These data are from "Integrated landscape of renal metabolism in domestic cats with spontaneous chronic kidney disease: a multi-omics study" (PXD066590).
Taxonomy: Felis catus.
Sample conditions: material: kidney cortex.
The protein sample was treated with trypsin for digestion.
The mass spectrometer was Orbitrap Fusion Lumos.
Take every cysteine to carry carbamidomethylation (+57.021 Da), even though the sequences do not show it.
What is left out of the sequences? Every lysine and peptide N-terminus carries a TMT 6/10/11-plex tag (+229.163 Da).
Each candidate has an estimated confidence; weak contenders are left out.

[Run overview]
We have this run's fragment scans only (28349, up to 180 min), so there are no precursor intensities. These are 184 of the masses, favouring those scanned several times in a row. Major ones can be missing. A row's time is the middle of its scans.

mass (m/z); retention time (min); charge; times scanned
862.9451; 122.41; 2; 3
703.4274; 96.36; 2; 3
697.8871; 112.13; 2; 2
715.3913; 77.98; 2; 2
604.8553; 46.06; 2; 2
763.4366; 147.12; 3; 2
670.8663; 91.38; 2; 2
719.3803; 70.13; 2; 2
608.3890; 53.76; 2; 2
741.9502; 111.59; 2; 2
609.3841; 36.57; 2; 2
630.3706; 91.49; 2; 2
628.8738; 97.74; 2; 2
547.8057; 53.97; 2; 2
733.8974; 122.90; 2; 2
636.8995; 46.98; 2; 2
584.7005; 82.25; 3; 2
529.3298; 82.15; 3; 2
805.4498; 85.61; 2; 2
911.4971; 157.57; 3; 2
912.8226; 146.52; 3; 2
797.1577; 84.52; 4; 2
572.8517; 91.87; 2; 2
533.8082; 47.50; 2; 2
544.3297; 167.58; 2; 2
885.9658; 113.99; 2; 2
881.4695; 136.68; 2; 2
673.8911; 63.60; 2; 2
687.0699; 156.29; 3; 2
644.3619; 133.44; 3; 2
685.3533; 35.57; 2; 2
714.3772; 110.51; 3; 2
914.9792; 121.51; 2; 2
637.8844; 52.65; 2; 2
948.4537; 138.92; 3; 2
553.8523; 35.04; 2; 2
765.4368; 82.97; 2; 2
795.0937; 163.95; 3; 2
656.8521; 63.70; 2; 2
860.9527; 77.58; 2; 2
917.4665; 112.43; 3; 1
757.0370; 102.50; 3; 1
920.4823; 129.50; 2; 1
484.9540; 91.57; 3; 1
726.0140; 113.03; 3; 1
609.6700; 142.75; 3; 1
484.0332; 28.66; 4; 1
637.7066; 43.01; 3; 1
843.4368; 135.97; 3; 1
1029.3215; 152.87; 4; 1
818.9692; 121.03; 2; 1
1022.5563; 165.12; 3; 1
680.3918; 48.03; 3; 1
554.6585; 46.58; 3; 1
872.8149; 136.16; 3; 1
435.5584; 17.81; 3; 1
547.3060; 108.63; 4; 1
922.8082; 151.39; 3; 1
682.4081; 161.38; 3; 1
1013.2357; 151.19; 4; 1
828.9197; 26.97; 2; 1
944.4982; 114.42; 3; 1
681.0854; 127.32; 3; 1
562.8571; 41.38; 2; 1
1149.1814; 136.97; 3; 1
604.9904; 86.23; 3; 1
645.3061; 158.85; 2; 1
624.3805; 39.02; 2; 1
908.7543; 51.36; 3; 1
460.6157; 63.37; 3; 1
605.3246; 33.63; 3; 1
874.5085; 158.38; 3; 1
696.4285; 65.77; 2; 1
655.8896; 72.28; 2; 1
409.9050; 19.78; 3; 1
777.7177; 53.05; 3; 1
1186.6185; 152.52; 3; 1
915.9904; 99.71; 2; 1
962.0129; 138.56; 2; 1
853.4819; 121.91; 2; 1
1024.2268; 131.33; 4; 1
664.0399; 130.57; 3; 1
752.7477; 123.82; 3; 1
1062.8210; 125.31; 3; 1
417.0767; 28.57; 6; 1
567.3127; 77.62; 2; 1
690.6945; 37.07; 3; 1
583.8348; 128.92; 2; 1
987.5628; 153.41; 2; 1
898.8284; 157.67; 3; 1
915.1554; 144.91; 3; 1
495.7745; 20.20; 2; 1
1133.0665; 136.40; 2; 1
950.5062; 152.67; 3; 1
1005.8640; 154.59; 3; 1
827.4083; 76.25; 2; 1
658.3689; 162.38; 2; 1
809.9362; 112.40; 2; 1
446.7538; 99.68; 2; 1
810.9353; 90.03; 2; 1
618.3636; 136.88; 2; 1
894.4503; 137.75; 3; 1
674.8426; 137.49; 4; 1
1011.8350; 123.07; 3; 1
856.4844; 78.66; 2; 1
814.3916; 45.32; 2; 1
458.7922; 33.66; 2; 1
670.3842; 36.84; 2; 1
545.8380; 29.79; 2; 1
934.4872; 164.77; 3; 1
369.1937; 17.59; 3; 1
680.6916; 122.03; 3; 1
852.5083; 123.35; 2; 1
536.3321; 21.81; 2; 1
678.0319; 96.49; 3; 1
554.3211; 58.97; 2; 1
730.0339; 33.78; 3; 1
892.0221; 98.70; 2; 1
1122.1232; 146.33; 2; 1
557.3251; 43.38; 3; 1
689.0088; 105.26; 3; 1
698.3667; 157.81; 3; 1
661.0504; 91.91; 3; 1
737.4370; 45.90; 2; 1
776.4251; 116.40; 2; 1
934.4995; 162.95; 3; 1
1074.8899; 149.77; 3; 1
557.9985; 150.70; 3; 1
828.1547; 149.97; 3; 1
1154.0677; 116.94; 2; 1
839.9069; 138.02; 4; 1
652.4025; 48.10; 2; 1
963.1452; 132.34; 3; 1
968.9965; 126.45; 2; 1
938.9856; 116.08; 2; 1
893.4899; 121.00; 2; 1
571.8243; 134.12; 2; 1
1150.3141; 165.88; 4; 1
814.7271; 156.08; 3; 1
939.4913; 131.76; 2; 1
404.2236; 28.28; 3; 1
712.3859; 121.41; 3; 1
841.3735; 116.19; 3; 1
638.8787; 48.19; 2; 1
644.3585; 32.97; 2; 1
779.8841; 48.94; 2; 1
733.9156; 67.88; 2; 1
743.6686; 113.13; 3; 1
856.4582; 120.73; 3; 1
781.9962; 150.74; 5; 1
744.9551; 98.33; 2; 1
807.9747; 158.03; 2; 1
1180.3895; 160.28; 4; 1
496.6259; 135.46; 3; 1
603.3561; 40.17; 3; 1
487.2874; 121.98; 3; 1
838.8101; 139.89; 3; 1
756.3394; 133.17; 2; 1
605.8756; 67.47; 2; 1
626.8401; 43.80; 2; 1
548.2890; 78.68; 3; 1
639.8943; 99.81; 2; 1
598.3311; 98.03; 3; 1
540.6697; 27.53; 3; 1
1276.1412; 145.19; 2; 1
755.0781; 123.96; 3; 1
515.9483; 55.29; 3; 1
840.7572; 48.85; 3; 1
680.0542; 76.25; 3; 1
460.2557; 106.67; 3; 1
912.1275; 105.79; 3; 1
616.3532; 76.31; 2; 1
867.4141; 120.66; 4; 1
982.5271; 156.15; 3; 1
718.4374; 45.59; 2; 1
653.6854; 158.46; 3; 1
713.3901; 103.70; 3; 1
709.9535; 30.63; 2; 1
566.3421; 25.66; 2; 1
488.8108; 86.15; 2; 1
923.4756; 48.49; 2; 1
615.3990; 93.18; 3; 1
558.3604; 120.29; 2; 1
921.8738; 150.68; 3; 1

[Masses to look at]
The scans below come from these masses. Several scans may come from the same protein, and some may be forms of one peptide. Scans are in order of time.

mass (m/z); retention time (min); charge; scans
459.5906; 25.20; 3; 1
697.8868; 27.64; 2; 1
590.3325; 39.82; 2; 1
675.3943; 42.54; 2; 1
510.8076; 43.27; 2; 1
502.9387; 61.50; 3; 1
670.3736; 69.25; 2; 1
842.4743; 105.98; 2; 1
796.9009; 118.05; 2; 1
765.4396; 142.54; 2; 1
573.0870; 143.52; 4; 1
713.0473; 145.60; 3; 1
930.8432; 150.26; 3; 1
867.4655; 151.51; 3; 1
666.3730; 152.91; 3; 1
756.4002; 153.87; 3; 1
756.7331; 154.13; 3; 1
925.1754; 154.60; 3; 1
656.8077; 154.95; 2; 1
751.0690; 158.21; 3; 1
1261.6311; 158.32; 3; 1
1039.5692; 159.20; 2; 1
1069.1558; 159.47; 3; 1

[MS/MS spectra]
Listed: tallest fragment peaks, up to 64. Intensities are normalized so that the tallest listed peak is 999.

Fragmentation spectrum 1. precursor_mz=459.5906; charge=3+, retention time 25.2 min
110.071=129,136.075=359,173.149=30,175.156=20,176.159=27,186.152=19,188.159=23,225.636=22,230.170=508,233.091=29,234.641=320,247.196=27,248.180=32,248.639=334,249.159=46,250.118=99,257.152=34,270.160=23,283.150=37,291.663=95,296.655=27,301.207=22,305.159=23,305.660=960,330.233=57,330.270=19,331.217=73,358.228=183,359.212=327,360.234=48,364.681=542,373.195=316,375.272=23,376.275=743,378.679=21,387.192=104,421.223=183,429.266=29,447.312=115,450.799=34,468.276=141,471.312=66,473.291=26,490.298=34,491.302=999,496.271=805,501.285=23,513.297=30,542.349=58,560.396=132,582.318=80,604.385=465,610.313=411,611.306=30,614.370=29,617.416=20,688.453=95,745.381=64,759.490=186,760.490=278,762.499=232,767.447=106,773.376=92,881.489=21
Interpretation: EHNYIDK, 99%
Protein: Enoyl reductase (ER) domain-containing protein (CRYZ, A0ABI7XTE9)
Assigned peaks:
110.071	imm(H)
136.075	imm(Y)
230.170	cleaved tag
248.639	b2^2+
296.655	b3-H2O^2+
305.660	b3^2+
331.217	a1
359.212	b1
376.275	y1
378.679	b4-NH3^2+
387.192	b4^2+
468.276	a2
473.291	y2-H2O
491.302	y2
496.271	b2
582.318	a3
604.385	y3
610.313	b3
745.381	a4
767.447	y4
773.376	b4
881.489	y5

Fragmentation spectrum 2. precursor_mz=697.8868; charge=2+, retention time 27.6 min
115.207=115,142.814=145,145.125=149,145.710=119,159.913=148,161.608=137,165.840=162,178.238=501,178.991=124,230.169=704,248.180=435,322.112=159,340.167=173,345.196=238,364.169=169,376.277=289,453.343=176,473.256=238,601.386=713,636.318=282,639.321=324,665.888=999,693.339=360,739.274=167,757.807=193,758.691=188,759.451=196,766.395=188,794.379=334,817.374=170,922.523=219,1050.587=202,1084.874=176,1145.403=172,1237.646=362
Interpretation: DGAYGTPQK, 99%
Protein: Choline transporter-like protein (SLC44A2, A0ABI8AKK3)
Assigned peaks:
230.169	cleaved tag
345.196	b1
376.277	y1
473.256	b3
601.386	y3
636.318	b4
693.339	b5
759.451	y5
766.395	a6
794.379	b6
922.523	y6
1050.587	y8

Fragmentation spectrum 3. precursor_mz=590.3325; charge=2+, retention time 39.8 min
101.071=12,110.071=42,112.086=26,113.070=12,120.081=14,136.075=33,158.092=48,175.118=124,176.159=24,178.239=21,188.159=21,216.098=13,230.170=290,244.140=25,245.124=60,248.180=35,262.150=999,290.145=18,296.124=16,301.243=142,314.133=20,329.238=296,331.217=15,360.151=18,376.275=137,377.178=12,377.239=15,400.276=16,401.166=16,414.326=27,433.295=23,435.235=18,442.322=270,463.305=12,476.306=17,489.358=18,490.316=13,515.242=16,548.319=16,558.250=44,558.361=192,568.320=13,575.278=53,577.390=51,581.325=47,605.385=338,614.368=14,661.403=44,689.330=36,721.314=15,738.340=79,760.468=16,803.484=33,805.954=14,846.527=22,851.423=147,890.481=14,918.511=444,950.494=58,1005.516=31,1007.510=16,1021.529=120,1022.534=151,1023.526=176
Interpretation: VIYPTDSR, 99%
Protein: Choline transporter-like protein (SLC44A2, A0ABI8AKK3)
Assigned peaks:
112.086	imm(R-NH3)
136.075	imm(Y)
158.092	y1-NH3
175.118	y1
230.170	cleaved tag
244.140	y2-H2O
245.124	y2-NH3
262.150	y2
296.124	internal PTD-H2O
301.243	a1
314.133	internal PTD
329.238	b1
360.151	y3-NH3
377.178	y3
401.166	internal PTDS
414.326	a2
442.322	b2
558.250	y5-NH3
575.278	y5
577.390	a3
581.325	precursor-H2O^2+
605.385	b3
721.314	y6-NH3
738.340	y6
803.484	b5
851.423	y7
918.511	b6

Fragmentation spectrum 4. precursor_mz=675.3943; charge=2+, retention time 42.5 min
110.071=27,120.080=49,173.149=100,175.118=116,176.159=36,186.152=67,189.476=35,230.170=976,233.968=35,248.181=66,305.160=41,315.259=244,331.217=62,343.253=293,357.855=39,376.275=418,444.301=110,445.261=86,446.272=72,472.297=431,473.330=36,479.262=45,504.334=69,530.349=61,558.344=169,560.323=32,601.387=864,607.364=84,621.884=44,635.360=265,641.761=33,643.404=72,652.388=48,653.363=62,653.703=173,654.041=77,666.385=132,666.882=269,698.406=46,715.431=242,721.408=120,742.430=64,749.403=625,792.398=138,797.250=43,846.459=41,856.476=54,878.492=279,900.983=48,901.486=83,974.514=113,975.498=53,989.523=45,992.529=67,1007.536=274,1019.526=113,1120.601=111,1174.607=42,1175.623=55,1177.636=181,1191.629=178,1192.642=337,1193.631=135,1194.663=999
Interpretation: IEYNPQK, 99%
Protein: Sulfotransferase (LOC101091113, A0ABI7XJ22)
Assigned peaks:
230.170	cleaved tag
315.259	a1
343.253	b1
376.275	y1
444.301	a2
472.297	b2
504.334	y2
601.387	y3
607.364	a3
635.360	b3
666.385	precursor-H2O^2+
666.882	precursor-NH3^2+
698.406	y4-NH3
715.431	y4
721.408	a4
749.403	b4
846.459	b5
878.492	y5
974.514	b6
989.523	y6-H2O
1007.536	y6

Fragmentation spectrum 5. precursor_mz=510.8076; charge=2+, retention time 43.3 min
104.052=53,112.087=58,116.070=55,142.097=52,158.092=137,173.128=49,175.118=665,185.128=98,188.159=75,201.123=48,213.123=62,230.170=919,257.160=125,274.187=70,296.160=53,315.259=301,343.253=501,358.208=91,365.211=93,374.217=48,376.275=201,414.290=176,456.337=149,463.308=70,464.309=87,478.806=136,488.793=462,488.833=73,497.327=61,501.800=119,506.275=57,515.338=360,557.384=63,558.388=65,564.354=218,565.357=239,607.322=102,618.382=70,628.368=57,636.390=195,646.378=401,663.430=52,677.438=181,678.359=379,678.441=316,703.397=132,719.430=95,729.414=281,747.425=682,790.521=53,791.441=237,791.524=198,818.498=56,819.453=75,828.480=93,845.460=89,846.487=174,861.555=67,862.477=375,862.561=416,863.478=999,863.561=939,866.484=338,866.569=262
Interpretation: LATMTVR, 99%
Protein: Prenylcysteine oxidase 1 (PCYOX1, A0ABI7X930)
Assigned peaks:
104.052	imm(M)
112.087	imm(R-NH3)
158.092	y1-NH3
175.118	y1
230.170	cleaved tag
257.160	y2-NH3
274.187	y2
315.259	a1
343.253	b1
358.208	y3-NH3
414.290	b2
497.327	b3-H2O
501.800	precursor-H2O^2+
506.275	y4
515.338	b3
607.322	y5
618.382	a4
628.368	b4-H2O
646.378	b4
678.359	y6
719.430	a5
729.414	b5-H2O
747.425	b5
818.498	a6
828.480	b6-H2O
846.487	b6

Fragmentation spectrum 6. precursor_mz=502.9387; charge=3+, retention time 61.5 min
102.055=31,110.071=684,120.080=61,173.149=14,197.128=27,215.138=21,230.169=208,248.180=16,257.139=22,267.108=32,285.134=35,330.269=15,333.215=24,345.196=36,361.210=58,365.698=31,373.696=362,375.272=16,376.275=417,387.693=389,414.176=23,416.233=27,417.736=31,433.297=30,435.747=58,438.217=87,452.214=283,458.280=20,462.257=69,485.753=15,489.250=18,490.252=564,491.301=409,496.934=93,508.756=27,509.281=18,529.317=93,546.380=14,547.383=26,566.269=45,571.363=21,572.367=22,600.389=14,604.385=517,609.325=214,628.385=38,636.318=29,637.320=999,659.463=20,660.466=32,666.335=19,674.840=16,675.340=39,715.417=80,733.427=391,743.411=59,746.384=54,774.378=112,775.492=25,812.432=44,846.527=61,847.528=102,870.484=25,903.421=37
Interpretation: MEFHELDK, 99%
Protein: Phosphomannomutase (PMM2, A0ABI7WP65)
Assigned peaks:
102.055	imm(E)
110.071	imm(H)
120.080	imm(F)
230.169	cleaved tag
257.139	internal FH-CO
267.108	internal HE
285.134	internal FH
333.215	a1
361.210	b1
376.275	y1
387.693	b4^2+
414.176	internal EFH
435.747	y5^2+
452.214	b5^2+
462.257	a2
490.252	b2
491.301	y2
496.934	precursor-H2O^3+
508.756	b6^2+
509.281	y6^2+
566.269	b7^2+
604.385	y3
609.325	a3
637.320	b3
715.417	y4-H2O
733.427	y4
746.384	a4
774.378	b4
870.484	y5
903.421	b5

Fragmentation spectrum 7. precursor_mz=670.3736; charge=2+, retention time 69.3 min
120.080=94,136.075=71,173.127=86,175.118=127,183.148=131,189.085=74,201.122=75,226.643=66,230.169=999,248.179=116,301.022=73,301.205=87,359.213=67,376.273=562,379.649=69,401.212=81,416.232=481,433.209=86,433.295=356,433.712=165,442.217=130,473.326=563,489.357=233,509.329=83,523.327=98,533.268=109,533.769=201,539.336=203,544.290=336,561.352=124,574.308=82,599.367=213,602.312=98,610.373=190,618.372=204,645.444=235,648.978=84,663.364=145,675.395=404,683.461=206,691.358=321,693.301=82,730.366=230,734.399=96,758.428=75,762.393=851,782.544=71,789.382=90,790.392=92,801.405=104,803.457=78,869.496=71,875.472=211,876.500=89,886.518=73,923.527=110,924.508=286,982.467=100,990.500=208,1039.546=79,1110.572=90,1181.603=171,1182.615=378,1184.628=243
Interpretation: ADWQAYK, 99%
Protein: Transcription factor A, mitochondrial (TFAM, A0ABI7ZCS7)
Assigned peaks:
136.075	imm(Y)
230.169	cleaved tag
301.205	b1
376.273	y1
416.232	b2
539.336	y2
602.312	b3
610.373	y3
730.366	b4
801.405	b5
924.508	y5

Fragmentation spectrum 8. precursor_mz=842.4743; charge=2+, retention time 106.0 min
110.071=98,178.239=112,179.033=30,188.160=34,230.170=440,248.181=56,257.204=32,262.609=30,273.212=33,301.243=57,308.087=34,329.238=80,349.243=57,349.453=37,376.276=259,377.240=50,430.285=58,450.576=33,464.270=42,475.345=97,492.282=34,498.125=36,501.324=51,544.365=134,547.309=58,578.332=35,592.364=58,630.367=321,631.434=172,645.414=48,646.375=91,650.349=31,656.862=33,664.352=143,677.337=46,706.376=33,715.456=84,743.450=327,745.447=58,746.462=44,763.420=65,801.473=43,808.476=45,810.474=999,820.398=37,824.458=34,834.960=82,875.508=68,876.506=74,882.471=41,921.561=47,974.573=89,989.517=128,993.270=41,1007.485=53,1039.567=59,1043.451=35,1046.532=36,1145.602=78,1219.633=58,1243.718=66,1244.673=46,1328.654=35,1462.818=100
Interpretation: FSM(+15.99)VVEDGVVK, 90%
Protein: Peroxiredoxin-5 (A0ABI7YRC6)
Assigned peaks:
230.170	cleaved tag
349.243	a1
376.276	y1
377.240	b1
464.270	b2
475.345	y2
547.309	b3-CH4SO
631.434	y4
646.375	b4-CH4SO
745.447	b5-CH4SO
746.462	y5
810.474	precursor-CH4SO^2+
875.508	y6
974.573	y7
989.517	b7-CH4SO
1046.532	b8-CH4SO
1145.602	b9-CH4SO
1243.718	y10-CH4SO
1244.673	b10-CH4SO
Probably co-isolated: VYGDVIYTPAK (2+), giving y3 544.365, y4 645.414, b4 664.352, b5 763.420, y5 808.476, b6 876.506, y6 921.561, b7 1039.567

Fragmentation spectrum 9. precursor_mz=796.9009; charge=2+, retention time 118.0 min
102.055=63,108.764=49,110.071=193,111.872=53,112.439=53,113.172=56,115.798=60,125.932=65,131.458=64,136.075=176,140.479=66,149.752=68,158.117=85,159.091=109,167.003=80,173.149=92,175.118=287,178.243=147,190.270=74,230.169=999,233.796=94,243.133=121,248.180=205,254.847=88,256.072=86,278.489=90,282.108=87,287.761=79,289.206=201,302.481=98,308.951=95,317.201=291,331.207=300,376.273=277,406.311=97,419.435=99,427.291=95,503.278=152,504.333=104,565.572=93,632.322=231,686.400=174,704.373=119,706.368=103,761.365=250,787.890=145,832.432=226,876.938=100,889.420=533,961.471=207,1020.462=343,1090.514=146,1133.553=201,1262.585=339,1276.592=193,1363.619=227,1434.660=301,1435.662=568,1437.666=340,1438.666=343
Interpretation: SWEEQMLEVGR, 99%
Protein: Transcription factor A, mitochondrial (TFAM, A0ABI7ZCS7)
Assigned peaks:
102.055	imm(E)
159.091	imm(W)
175.118	y1
230.169	cleaved tag
289.206	a1
317.201	b1
331.207	y3
503.278	b2
632.322	b3
704.373	y6
761.365	b4
787.890	precursor-H2O^2+
832.432	y7
889.420	b5
961.471	y8
1020.462	b6
1090.514	y9
1133.553	b7
1262.585	b8
1276.592	y10

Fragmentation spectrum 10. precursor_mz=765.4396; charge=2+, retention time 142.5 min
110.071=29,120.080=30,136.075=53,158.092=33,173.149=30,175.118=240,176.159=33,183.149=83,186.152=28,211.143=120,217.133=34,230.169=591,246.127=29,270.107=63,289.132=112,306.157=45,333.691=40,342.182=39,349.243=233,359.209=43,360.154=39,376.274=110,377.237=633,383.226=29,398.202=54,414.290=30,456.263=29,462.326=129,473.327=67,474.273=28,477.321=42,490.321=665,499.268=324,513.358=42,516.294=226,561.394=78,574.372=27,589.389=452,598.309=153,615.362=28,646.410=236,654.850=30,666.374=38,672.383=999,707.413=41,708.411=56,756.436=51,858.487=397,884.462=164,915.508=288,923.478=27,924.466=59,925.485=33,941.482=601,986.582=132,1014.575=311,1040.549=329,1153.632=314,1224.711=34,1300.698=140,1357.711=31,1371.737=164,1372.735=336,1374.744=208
Interpretation: FLVGPDGVPLMR, 99%
Protein: Glutathione peroxidase (GPX3, A0ABI7YDU6)
Assigned peaks:
120.080	imm(F)
158.092	y1-NH3
175.118	y1
183.149	internal PL-CO
211.143	internal PL
230.169	cleaved tag
270.107	internal GPD
289.132	y2-NH3
306.157	y2
342.182	internal PLM
349.243	a1
377.237	b1
462.326	a2
490.321	b2
499.268	y4-NH3
516.294	y4
561.394	a3
589.389	b3
615.362	y5
646.410	b4
672.383	y6
756.436	precursor-H2O^2+
858.487	b6
884.462	y8
915.508	b7
923.478	y9-H2O
941.482	y9
986.582	a8
1014.575	b8
1040.549	y10
1153.632	y11
1224.711	b10

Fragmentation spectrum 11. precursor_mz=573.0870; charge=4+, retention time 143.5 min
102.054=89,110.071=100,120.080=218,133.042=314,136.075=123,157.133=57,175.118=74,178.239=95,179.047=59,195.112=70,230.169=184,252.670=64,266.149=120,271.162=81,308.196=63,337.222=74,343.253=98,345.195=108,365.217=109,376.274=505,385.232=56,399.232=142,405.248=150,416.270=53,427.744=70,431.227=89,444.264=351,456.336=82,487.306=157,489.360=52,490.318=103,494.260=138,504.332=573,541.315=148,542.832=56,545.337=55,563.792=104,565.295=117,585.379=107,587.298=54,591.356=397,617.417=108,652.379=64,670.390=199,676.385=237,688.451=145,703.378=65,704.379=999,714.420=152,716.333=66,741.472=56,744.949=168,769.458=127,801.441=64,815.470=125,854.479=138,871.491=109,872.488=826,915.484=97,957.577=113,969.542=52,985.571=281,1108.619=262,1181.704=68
Interpretation: DVPYPPPLPPAVEAIQK, 99%
Protein: Prostaglandin reductase 2 (PTGR2, A0ABI8A830)
Assigned peaks:
102.054	imm(E)
136.075	imm(Y)
195.112	internal PP
230.169	cleaved tag
252.670	y2^2+
266.149	internal PPA
308.196	internal PPL
345.195	b1
365.217	internal PPAV
376.274	y1
405.248	internal PPPL
416.270	a2
444.264	b2
487.306	y2-NH3
494.260	internal PPAVE
504.332	y2
541.315	b3
542.832	y8^2+
565.295	internal PPAVEA
591.356	y9^2+
617.417	y3
676.385	a4
688.451	y4
704.379	b4
744.949	y12^2+
1108.619	b8
1181.704	y9

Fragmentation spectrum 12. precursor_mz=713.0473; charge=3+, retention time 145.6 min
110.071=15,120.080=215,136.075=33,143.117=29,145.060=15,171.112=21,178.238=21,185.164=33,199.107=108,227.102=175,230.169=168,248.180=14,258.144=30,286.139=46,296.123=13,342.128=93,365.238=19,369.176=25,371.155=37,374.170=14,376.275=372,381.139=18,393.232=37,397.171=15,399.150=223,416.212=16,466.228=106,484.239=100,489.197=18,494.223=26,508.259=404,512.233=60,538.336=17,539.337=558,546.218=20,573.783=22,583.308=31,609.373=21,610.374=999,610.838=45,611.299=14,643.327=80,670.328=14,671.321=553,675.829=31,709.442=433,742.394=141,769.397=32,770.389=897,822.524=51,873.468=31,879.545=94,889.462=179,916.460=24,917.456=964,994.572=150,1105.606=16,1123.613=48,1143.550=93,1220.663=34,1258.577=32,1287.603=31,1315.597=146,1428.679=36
Interpretation: YDYVFPEN(+0.98)GLVAYK, 99%
Protein: Phosphomannomutase (PMM2, A0ABI7WP65)
Assigned peaks:
120.080	imm(F)
136.075	imm(Y)
143.117	internal GL-CO
171.112	internal GL
199.107	internal PE-CO
227.102	internal PE
230.169	cleaved tag
286.139	internal N(+0.98)GL
342.128	internal PEN(+0.98)
365.238	a1
374.170	internal FPE
376.275	y1
393.232	b1
399.150	internal PEN(+0.98)G
489.197	internal FPEN(+0.98)
508.259	b2
512.233	internal PEN(+0.98)GL
539.337	y2
610.374	y3
610.838	y9^2+
611.299	internal PEN(+0.98)GLV
643.327	a3
671.321	b3
709.442	y4
742.394	a4
770.389	b4
822.524	y5
879.545	y6
889.462	a5
917.456	b5
994.572	y7
1105.606	y8-H2O
1123.613	y8
1143.550	b7
1220.663	y9
1258.577	b8
1287.603	a9
1315.597	b9
1428.679	b10

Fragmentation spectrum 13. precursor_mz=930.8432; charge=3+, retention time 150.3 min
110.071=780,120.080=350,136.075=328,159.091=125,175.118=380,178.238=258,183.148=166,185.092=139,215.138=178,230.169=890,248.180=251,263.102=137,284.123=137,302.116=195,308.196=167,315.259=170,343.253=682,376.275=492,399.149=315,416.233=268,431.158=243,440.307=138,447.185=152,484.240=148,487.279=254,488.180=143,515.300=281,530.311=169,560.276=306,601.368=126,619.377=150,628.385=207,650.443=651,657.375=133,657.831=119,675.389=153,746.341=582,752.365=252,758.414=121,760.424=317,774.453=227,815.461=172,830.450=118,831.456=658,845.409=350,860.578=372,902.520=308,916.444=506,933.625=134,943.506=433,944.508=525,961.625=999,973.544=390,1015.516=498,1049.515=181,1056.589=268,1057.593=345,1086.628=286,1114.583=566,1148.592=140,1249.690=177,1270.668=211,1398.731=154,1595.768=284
Interpretation: LPPLPLTPGM(+15.99)EGAGVVVAVGEGVNDR via the M+1 peak, 70%; or LPPLPLTP(+15.99)GMEGAGVVVAVGEGVNDR via the M+1 peak, 30%
Too few site-determining ions to place the modification firmly.
Protein: Enoyl reductase (ER) domain-containing protein (VAT1, A0ABI7WPM1)
Assigned peaks (best match):
175.118	y1
230.169	cleaved tag
302.116	internal PGM(+15.99)
308.196	internal PPL
315.259	a1
343.253	b1
431.158	internal PGM(+15.99)E
440.307	b2
488.180	internal PGM(+15.99)EG
560.276	y5
619.377	internal PPLPLT
650.443	b4
746.341	y7
845.409	y8
860.578	b6
916.444	y9
933.625	a7
961.625	b7
1015.516	y10
1114.583	y11
1270.668	y13
1398.731	y15

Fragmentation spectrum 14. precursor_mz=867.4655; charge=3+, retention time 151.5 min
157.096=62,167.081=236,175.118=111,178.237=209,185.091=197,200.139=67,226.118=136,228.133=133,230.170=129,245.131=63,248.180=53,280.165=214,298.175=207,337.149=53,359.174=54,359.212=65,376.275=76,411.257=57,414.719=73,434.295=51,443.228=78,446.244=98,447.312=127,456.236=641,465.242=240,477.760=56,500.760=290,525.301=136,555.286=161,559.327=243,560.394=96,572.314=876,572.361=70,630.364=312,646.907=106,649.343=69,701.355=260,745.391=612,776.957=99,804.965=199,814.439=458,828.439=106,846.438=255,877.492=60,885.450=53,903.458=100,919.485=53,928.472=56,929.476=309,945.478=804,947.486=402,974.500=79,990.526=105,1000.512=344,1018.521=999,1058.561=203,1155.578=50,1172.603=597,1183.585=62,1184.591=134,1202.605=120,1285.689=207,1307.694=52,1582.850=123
Interpretation: ESLADTTAPSLINIMIEPQATR, 99%
Protein: 2-hydroxyacyl-CoA lyase (HACL1, A0ABI7ZXF7)
Assigned peaks:
157.096	internal PS-CO
167.081	internal PS-H2O
175.118	y1
185.091	internal PS
200.139	internal IN-CO
226.118	internal PQ
228.133	internal IN
230.170	cleaved tag
245.131	internal IM
280.165	internal PSL-H2O
298.175	internal PSL
359.174	internal NIM
359.212	b1
411.257	internal PSLI
446.244	b2
525.301	internal PSLIN
555.286	y5-NH3
559.327	b3
572.314	y5
630.364	b4
701.355	y6
745.391	b5
814.439	y7
846.438	b6
919.485	y17-H2O^2+
929.476	b7-H2O
945.478	y8
947.486	b7
990.526	a8
1000.512	b8-H2O
1018.521	b8
1058.561	y9
1155.578	y10-NH3
1172.603	y10
1184.591	b10-H2O
1202.605	b10
1285.689	y11
1582.850	y14

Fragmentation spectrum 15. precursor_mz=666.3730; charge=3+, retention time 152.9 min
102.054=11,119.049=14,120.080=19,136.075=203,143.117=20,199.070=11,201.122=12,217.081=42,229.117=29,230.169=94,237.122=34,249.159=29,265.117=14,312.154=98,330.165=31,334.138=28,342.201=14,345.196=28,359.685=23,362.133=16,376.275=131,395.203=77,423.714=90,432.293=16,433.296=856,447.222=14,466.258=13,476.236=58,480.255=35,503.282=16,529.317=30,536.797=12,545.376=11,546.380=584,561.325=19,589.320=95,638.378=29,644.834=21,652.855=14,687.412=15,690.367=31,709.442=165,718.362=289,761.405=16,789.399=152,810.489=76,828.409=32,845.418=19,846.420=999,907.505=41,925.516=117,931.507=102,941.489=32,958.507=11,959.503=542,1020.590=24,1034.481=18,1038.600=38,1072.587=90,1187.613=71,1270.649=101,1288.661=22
Interpretation: DMLEAGILDTYLGK, 99%
Protein: T-complex protein 1 subunit theta (CCT8, A0ABI7Y1X6)
Assigned peaks:
102.054	imm(E)
136.075	imm(Y)
199.070	internal DT-H2O
201.122	internal LD-CO
217.081	internal DT
229.117	internal LD
230.169	cleaved tag
237.122	internal TY-CO
265.117	internal TY
312.154	internal LDT-H2O
330.165	internal LDT
342.201	internal ILD
345.196	b1
376.275	y1
433.296	y2
476.236	b2
546.380	y3
561.325	a3
589.320	b3
690.367	a4
709.442	y4
718.362	b4
761.405	a5
789.399	b5
810.489	y5
828.409	b6-H2O
846.420	b6
907.505	y6-H2O
925.516	y6
931.507	a7
941.489	b7-H2O
959.503	b7
1020.590	y7-H2O
1038.600	y7
1072.587	b8
1187.613	b9
1270.649	b10-H2O
1288.661	b10

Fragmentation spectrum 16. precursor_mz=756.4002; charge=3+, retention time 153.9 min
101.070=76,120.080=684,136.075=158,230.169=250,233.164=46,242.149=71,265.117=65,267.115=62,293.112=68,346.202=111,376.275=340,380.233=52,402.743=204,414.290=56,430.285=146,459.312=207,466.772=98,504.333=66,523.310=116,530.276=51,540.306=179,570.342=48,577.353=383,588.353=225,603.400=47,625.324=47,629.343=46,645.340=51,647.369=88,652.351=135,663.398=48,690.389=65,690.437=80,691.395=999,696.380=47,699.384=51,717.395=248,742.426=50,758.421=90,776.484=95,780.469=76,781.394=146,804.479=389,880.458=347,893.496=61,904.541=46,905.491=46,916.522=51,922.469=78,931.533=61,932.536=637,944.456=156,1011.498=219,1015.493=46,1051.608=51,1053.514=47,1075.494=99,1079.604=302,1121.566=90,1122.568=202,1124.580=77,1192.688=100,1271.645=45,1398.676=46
Interpretation: SLFNIQFLMYEEM(+15.99)K, 99%
Protein: Sulfotransferase (LOC101091113, A0ABI7XJ22)
Assigned peaks:
101.070	imm(Q)
120.080	imm(F)
136.075	imm(Y)
230.169	cleaved tag
242.149	internal IQ
265.117	internal YE-CO
293.112	internal YE
376.275	y1
430.285	b2
459.312	y2-CH4SO
523.310	y2
577.353	b3
588.353	y3-CH4SO
652.351	y3
663.398	a4
691.395	b4
717.395	y4-CH4SO
776.484	a5
781.394	y4
804.479	b5
880.458	y5-CH4SO
904.541	a6
932.536	b6
944.456	y5
1011.498	y6-CH4SO
1051.608	a7
1075.494	y6
1079.604	b7
1124.580	y7-CH4SO
1192.688	b8
1271.645	y8-CH4SO

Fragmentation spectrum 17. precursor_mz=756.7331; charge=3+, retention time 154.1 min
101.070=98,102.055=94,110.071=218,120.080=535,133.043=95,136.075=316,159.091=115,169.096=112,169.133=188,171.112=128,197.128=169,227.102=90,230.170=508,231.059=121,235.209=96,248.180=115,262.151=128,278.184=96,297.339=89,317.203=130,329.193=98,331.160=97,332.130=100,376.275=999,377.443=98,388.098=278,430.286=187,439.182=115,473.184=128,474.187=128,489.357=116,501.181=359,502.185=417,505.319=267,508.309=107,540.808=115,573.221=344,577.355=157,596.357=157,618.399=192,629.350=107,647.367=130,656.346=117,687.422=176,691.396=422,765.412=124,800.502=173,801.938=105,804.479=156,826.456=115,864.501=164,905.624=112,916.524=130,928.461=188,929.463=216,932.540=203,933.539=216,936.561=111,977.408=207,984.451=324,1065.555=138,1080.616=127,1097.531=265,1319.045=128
Interpretation: SLFNIQFLM(+15.99)YEEMK via the M+1 peak, 98%
Protein: Sulfotransferase (LOC101091113, A0ABI7XJ22)
Assigned peaks:
101.070	imm(Q)
102.055	imm(E)
120.080	imm(F)
136.075	imm(Y)
230.170	cleaved tag
317.203	b1
376.275	y1
430.286	b2
577.355	b3
691.396	b4
804.479	b5
928.461	y5
929.463	y5 isotope
932.540	b6
933.539	b6 isotope

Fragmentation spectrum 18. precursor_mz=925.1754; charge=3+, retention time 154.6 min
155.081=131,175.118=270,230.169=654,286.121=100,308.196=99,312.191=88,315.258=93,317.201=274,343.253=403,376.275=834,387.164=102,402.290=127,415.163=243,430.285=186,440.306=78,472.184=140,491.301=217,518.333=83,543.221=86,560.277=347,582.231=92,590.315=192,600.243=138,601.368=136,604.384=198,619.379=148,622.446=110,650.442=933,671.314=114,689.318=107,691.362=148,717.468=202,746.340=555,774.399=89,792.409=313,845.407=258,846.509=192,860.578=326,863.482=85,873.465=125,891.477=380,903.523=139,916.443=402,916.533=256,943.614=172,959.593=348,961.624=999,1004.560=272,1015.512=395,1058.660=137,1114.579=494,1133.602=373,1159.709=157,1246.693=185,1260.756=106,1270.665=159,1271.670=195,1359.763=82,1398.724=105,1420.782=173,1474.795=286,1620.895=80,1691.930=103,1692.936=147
Interpretation: LPPLPLTPGMEGAGVVVAVGEGVNDR, 99%
Protein: Enoyl reductase (ER) domain-containing protein (VAT1, A0ABI7WPM1)
Assigned peaks:
155.081	internal PG
175.118	y1
230.169	cleaved tag
286.121	internal PGM
308.196	internal PPL
312.191	internal PLT
315.258	a1
343.253	b1
387.164	y3-NH3
415.163	internal PGME
440.306	b2
472.184	internal PGMEG
518.333	internal PPLPL
543.221	internal PGMEGA
560.277	y5
619.379	internal PPLPLT
622.446	a4
650.442	b4
671.314	y6-H2O
689.318	y6
746.340	y7
845.407	y8
860.578	b6
916.443	y9
943.614	b7-H2O
961.624	b7
1015.512	y10
1114.579	y11
1270.665	y13
1271.670	y13 isotope
1398.724	y15

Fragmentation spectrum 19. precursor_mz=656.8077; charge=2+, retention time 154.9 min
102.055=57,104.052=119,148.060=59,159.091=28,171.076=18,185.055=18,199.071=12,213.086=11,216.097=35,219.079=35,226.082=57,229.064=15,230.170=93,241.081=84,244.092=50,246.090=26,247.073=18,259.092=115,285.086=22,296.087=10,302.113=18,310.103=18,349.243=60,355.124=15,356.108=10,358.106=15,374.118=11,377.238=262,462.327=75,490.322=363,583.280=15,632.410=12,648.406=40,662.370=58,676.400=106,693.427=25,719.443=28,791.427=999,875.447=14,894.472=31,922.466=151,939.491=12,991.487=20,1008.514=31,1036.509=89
Interpretation: FIWDMNEE, 99%
Protein: Sulfotransferase (LOC101091113, A0ABI7XJ22)
Assigned peaks:
102.055	imm(E)
104.052	imm(M)
148.060	y1
159.091	imm(W)
216.097	internal NE-CO
219.079	internal DM-CO
226.082	internal NE-H2O
230.170	cleaved tag
244.092	internal NE
246.090	internal MN
247.073	internal DM
259.092	y2-H2O
302.113	internal WD
349.243	a1
374.118	y3-NH3
377.238	b1
462.327	a2
490.322	b2
648.406	a3
676.400	b3
791.427	b4
894.472	a5
922.466	b5
1008.514	a6
1036.509	b6

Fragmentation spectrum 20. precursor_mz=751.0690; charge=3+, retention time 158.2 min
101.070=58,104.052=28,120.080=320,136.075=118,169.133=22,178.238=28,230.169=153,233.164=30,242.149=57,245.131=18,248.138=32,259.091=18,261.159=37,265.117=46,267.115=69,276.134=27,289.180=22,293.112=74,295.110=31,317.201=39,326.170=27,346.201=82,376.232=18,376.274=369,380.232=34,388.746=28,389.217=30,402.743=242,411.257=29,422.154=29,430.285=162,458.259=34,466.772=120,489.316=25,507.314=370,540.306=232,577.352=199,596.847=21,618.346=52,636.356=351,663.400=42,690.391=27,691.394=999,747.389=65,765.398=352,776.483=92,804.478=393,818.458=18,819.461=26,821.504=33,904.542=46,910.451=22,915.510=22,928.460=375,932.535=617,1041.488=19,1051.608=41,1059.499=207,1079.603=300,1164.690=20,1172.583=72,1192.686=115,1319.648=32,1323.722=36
Compared with scan 16, the neutral mass is about 15.99 Da lighter. The peaks in common include scan 16's b2, b3, b4, b5, b6, b7, b8 and y1. Moved by the same mass: scan 16's y2 to 507.314, y3 to 636.356, y4 to 765.398, y5 to 928.460, y6 to 1059.499.
Interpretation: SLFNIQFLMYEEMK, 99%
Protein: Sulfotransferase (LOC101091113, A0ABI7XJ22)
Assigned peaks:
101.070	imm(Q)
104.052	imm(M)
120.080	imm(F)
136.075	imm(Y)
230.169	cleaved tag
233.164	internal LF-CO
242.149	internal IQ
245.131	internal LM
248.138	internal QF-CO
259.091	internal EE
261.159	internal LF
265.117	internal YE-CO
267.115	internal MY-CO
276.134	internal QF
293.112	internal YE
295.110	internal MY
317.201	b1
376.274	y1
389.217	internal IQF
422.154	internal YEE
430.285	b2
507.314	y2
577.352	b3
618.346	y3-H2O
636.356	y3
663.400	a4
691.394	b4
747.389	y4-H2O
765.398	y4
776.483	a5
804.478	b5
904.542	a6
910.451	y5-H2O
915.510	b6-NH3
928.460	y5
932.535	b6
1041.488	y6-H2O
1051.608	a7
1059.499	y6
1079.603	b7
1164.690	a8
1172.583	y7
1192.686	b8
1319.648	y8
1323.722	b9

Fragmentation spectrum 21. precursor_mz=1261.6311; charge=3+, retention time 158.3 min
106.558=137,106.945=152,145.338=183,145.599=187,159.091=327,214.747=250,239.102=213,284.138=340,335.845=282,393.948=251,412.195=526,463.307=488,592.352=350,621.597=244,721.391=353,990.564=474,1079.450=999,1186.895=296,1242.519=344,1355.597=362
Interpretation: MNEDTGSDYITPWQLSQVVDGGGIGIVEESK, 60%
Protein: Prostaglandin reductase 2 (PTGR2, A0ABI8A830), if the peptide is right
Assigned peaks:
159.091	imm(W)
284.138	internal PW
412.195	internal PWQ
463.307	y2
592.352	y3
721.391	y4
990.564	y7
1079.450	b8
1242.519	b9
1355.597	b10

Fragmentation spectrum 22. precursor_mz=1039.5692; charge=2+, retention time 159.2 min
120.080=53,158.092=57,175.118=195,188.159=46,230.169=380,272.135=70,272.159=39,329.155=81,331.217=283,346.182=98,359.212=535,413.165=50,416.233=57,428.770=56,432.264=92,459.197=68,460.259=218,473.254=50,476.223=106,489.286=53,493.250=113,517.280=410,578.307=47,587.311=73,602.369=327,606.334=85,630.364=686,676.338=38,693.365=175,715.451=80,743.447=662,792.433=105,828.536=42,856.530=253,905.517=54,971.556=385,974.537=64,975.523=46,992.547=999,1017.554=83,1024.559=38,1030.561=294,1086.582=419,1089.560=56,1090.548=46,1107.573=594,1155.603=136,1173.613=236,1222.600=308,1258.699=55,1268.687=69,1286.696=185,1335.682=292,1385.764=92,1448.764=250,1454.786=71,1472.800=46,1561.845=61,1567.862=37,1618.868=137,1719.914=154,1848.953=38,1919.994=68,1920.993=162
Interpretation: ETGLLLDDSLVSLFGNR, 99%
Protein: Peroxiredoxin-5 (A0ABI7YRC6)
Assigned peaks:
120.080	imm(F)
158.092	y1-NH3
175.118	y1
230.169	cleaved tag
272.135	y2-NH3
272.159	internal TGL
329.155	y3-NH3
331.217	a1
346.182	y3
359.212	b1
432.264	a2
460.259	b2
476.223	y4-NH3
489.286	a3
493.250	y4
517.280	b3
602.369	a4
606.334	y5
630.364	b4
676.338	y6-NH3
693.365	y6
715.451	a5
743.447	b5
792.433	y7
828.536	a6
856.530	b6
905.517	y8
971.556	b7
974.537	y9-H2O
975.523	y9-NH3
992.547	y9
1030.561	precursor-H2O^2+
1086.582	b8
1089.560	y10-H2O
1090.548	y10-NH3
1107.573	y10
1155.603	b9-H2O
1173.613	b9
1222.600	y11
1258.699	a10
1268.687	b10-H2O
1286.696	b10
1335.682	y12
1385.764	b11
1448.764	y13
1454.786	b12-H2O
1472.800	b12
1561.845	y14
1567.862	b13-H2O
1618.868	y15
1719.914	y16

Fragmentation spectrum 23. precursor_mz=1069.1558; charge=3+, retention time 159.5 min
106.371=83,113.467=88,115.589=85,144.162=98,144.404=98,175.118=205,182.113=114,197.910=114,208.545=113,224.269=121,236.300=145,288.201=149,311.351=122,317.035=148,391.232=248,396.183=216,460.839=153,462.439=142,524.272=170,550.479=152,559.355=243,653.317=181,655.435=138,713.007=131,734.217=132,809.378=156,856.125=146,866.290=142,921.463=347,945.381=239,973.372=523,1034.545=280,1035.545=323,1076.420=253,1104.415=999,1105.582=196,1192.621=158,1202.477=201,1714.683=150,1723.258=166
Interpretation: YMECCMPPPVSMAETSAICMAATVIR, 90%
Protein: 2-hydroxyacyl-CoA lyase (HACL1, A0ABI7ZXF7)
Assigned peaks:
175.118	y1
288.201	y2
391.232	internal PPPV
524.272	b2
559.355	y5
653.317	b3
921.463	y8
945.381	a5
973.372	b5
1034.545	y9
1035.545	y9 isotope
1076.420	a6
1104.415	b6
1105.582	y10
1192.621	y11

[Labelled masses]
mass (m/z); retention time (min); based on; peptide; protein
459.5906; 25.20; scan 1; EHNYIDK; CRYZ
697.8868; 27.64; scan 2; DGAYGTPQK; SLC44A2
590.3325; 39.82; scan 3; VIYPTDSR; SLC44A2
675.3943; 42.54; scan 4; IEYNPQK; Sulfotransferase (A0ABI7XJ22)
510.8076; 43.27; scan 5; LATMTVR; PCYOX1
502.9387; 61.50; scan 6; MEFHELDK; PMM2
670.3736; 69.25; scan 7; ADWQAYK; TFAM
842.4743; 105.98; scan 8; FSM(+15.99)VVEDGVVK; Peroxiredoxin-5 (A0ABI7YRC6)
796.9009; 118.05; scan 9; SWEEQMLEVGR; TFAM
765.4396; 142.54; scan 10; FLVGPDGVPLMR; GPX3
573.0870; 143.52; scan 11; DVPYPPPLPPAVEAIQK; PTGR2
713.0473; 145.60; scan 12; YDYVFPEN(+0.98)GLVAYK; PMM2
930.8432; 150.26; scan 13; LPPLPLTPGM(+15.99)EGAGVVVAVGEGVNDR via the M+1 peak (site uncertain); VAT1
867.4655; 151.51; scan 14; ESLADTTAPSLINIMIEPQATR; HACL1
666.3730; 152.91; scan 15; DMLEAGILDTYLGK; CCT8
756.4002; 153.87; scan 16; SLFNIQFLMYEEM(+15.99)K; Sulfotransferase (A0ABI7XJ22)
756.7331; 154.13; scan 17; SLFNIQFLM(+15.99)YEEMK via the M+1 peak; Sulfotransferase (A0ABI7XJ22)
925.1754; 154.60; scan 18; LPPLPLTPGMEGAGVVVAVGEGVNDR; VAT1
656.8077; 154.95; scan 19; FIWDMNEE; Sulfotransferase (A0ABI7XJ22)
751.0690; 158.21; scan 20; SLFNIQFLMYEEMK; Sulfotransferase (A0ABI7XJ22)
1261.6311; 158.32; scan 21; MNEDTGSDYITPWQLSQVVDGGGIGIVEESK (uncertain); PTGR2, if the peptide is right
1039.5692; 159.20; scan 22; ETGLLLDDSLVSLFGNR; Peroxiredoxin-5 (A0ABI7YRC6)
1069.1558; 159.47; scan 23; YMECCMPPPVSMAETSAICMAATVIR; HACL1

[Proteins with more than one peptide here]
- Scans 2 and 3: 2 peptides of Choline transporter-like protein (SLC44A2, A0ABI8AKK3). These scans cover residues 7-15 and 61-68 of its 704 residues.
- Scans 4, 16, 17, 19 and 20: 3 peptides of Sulfotransferase (LOC101091113, A0ABI7XJ22). These scans cover residues 97-103, 193-206 and 301-308 of its 308 residues.
- Scans 6 and 12: 2 peptides of Phosphomannomutase (PMM2, A0ABI7WP65). These scans cover residues 64-77 and 142-149 of its 246 residues.
- Scans 7 and 9: 2 peptides of Transcription factor A, mitochondrial (TFAM, A0ABI7ZCS7). These scans cover residues 146-152 and 258-268 of its 287 residues.
- Scans 8 and 22: 2 peptides of Peroxiredoxin-5 (A0ABI7YRC6). These scans cover residues 106-122 and 127-137 of its 160 residues.
- Scans 14 and 23: 2 peptides of 2-hydroxyacyl-CoA lyase (HACL1, A0ABI7ZXF7). These scans cover residues 189-214 and 547-568 of its 626 residues.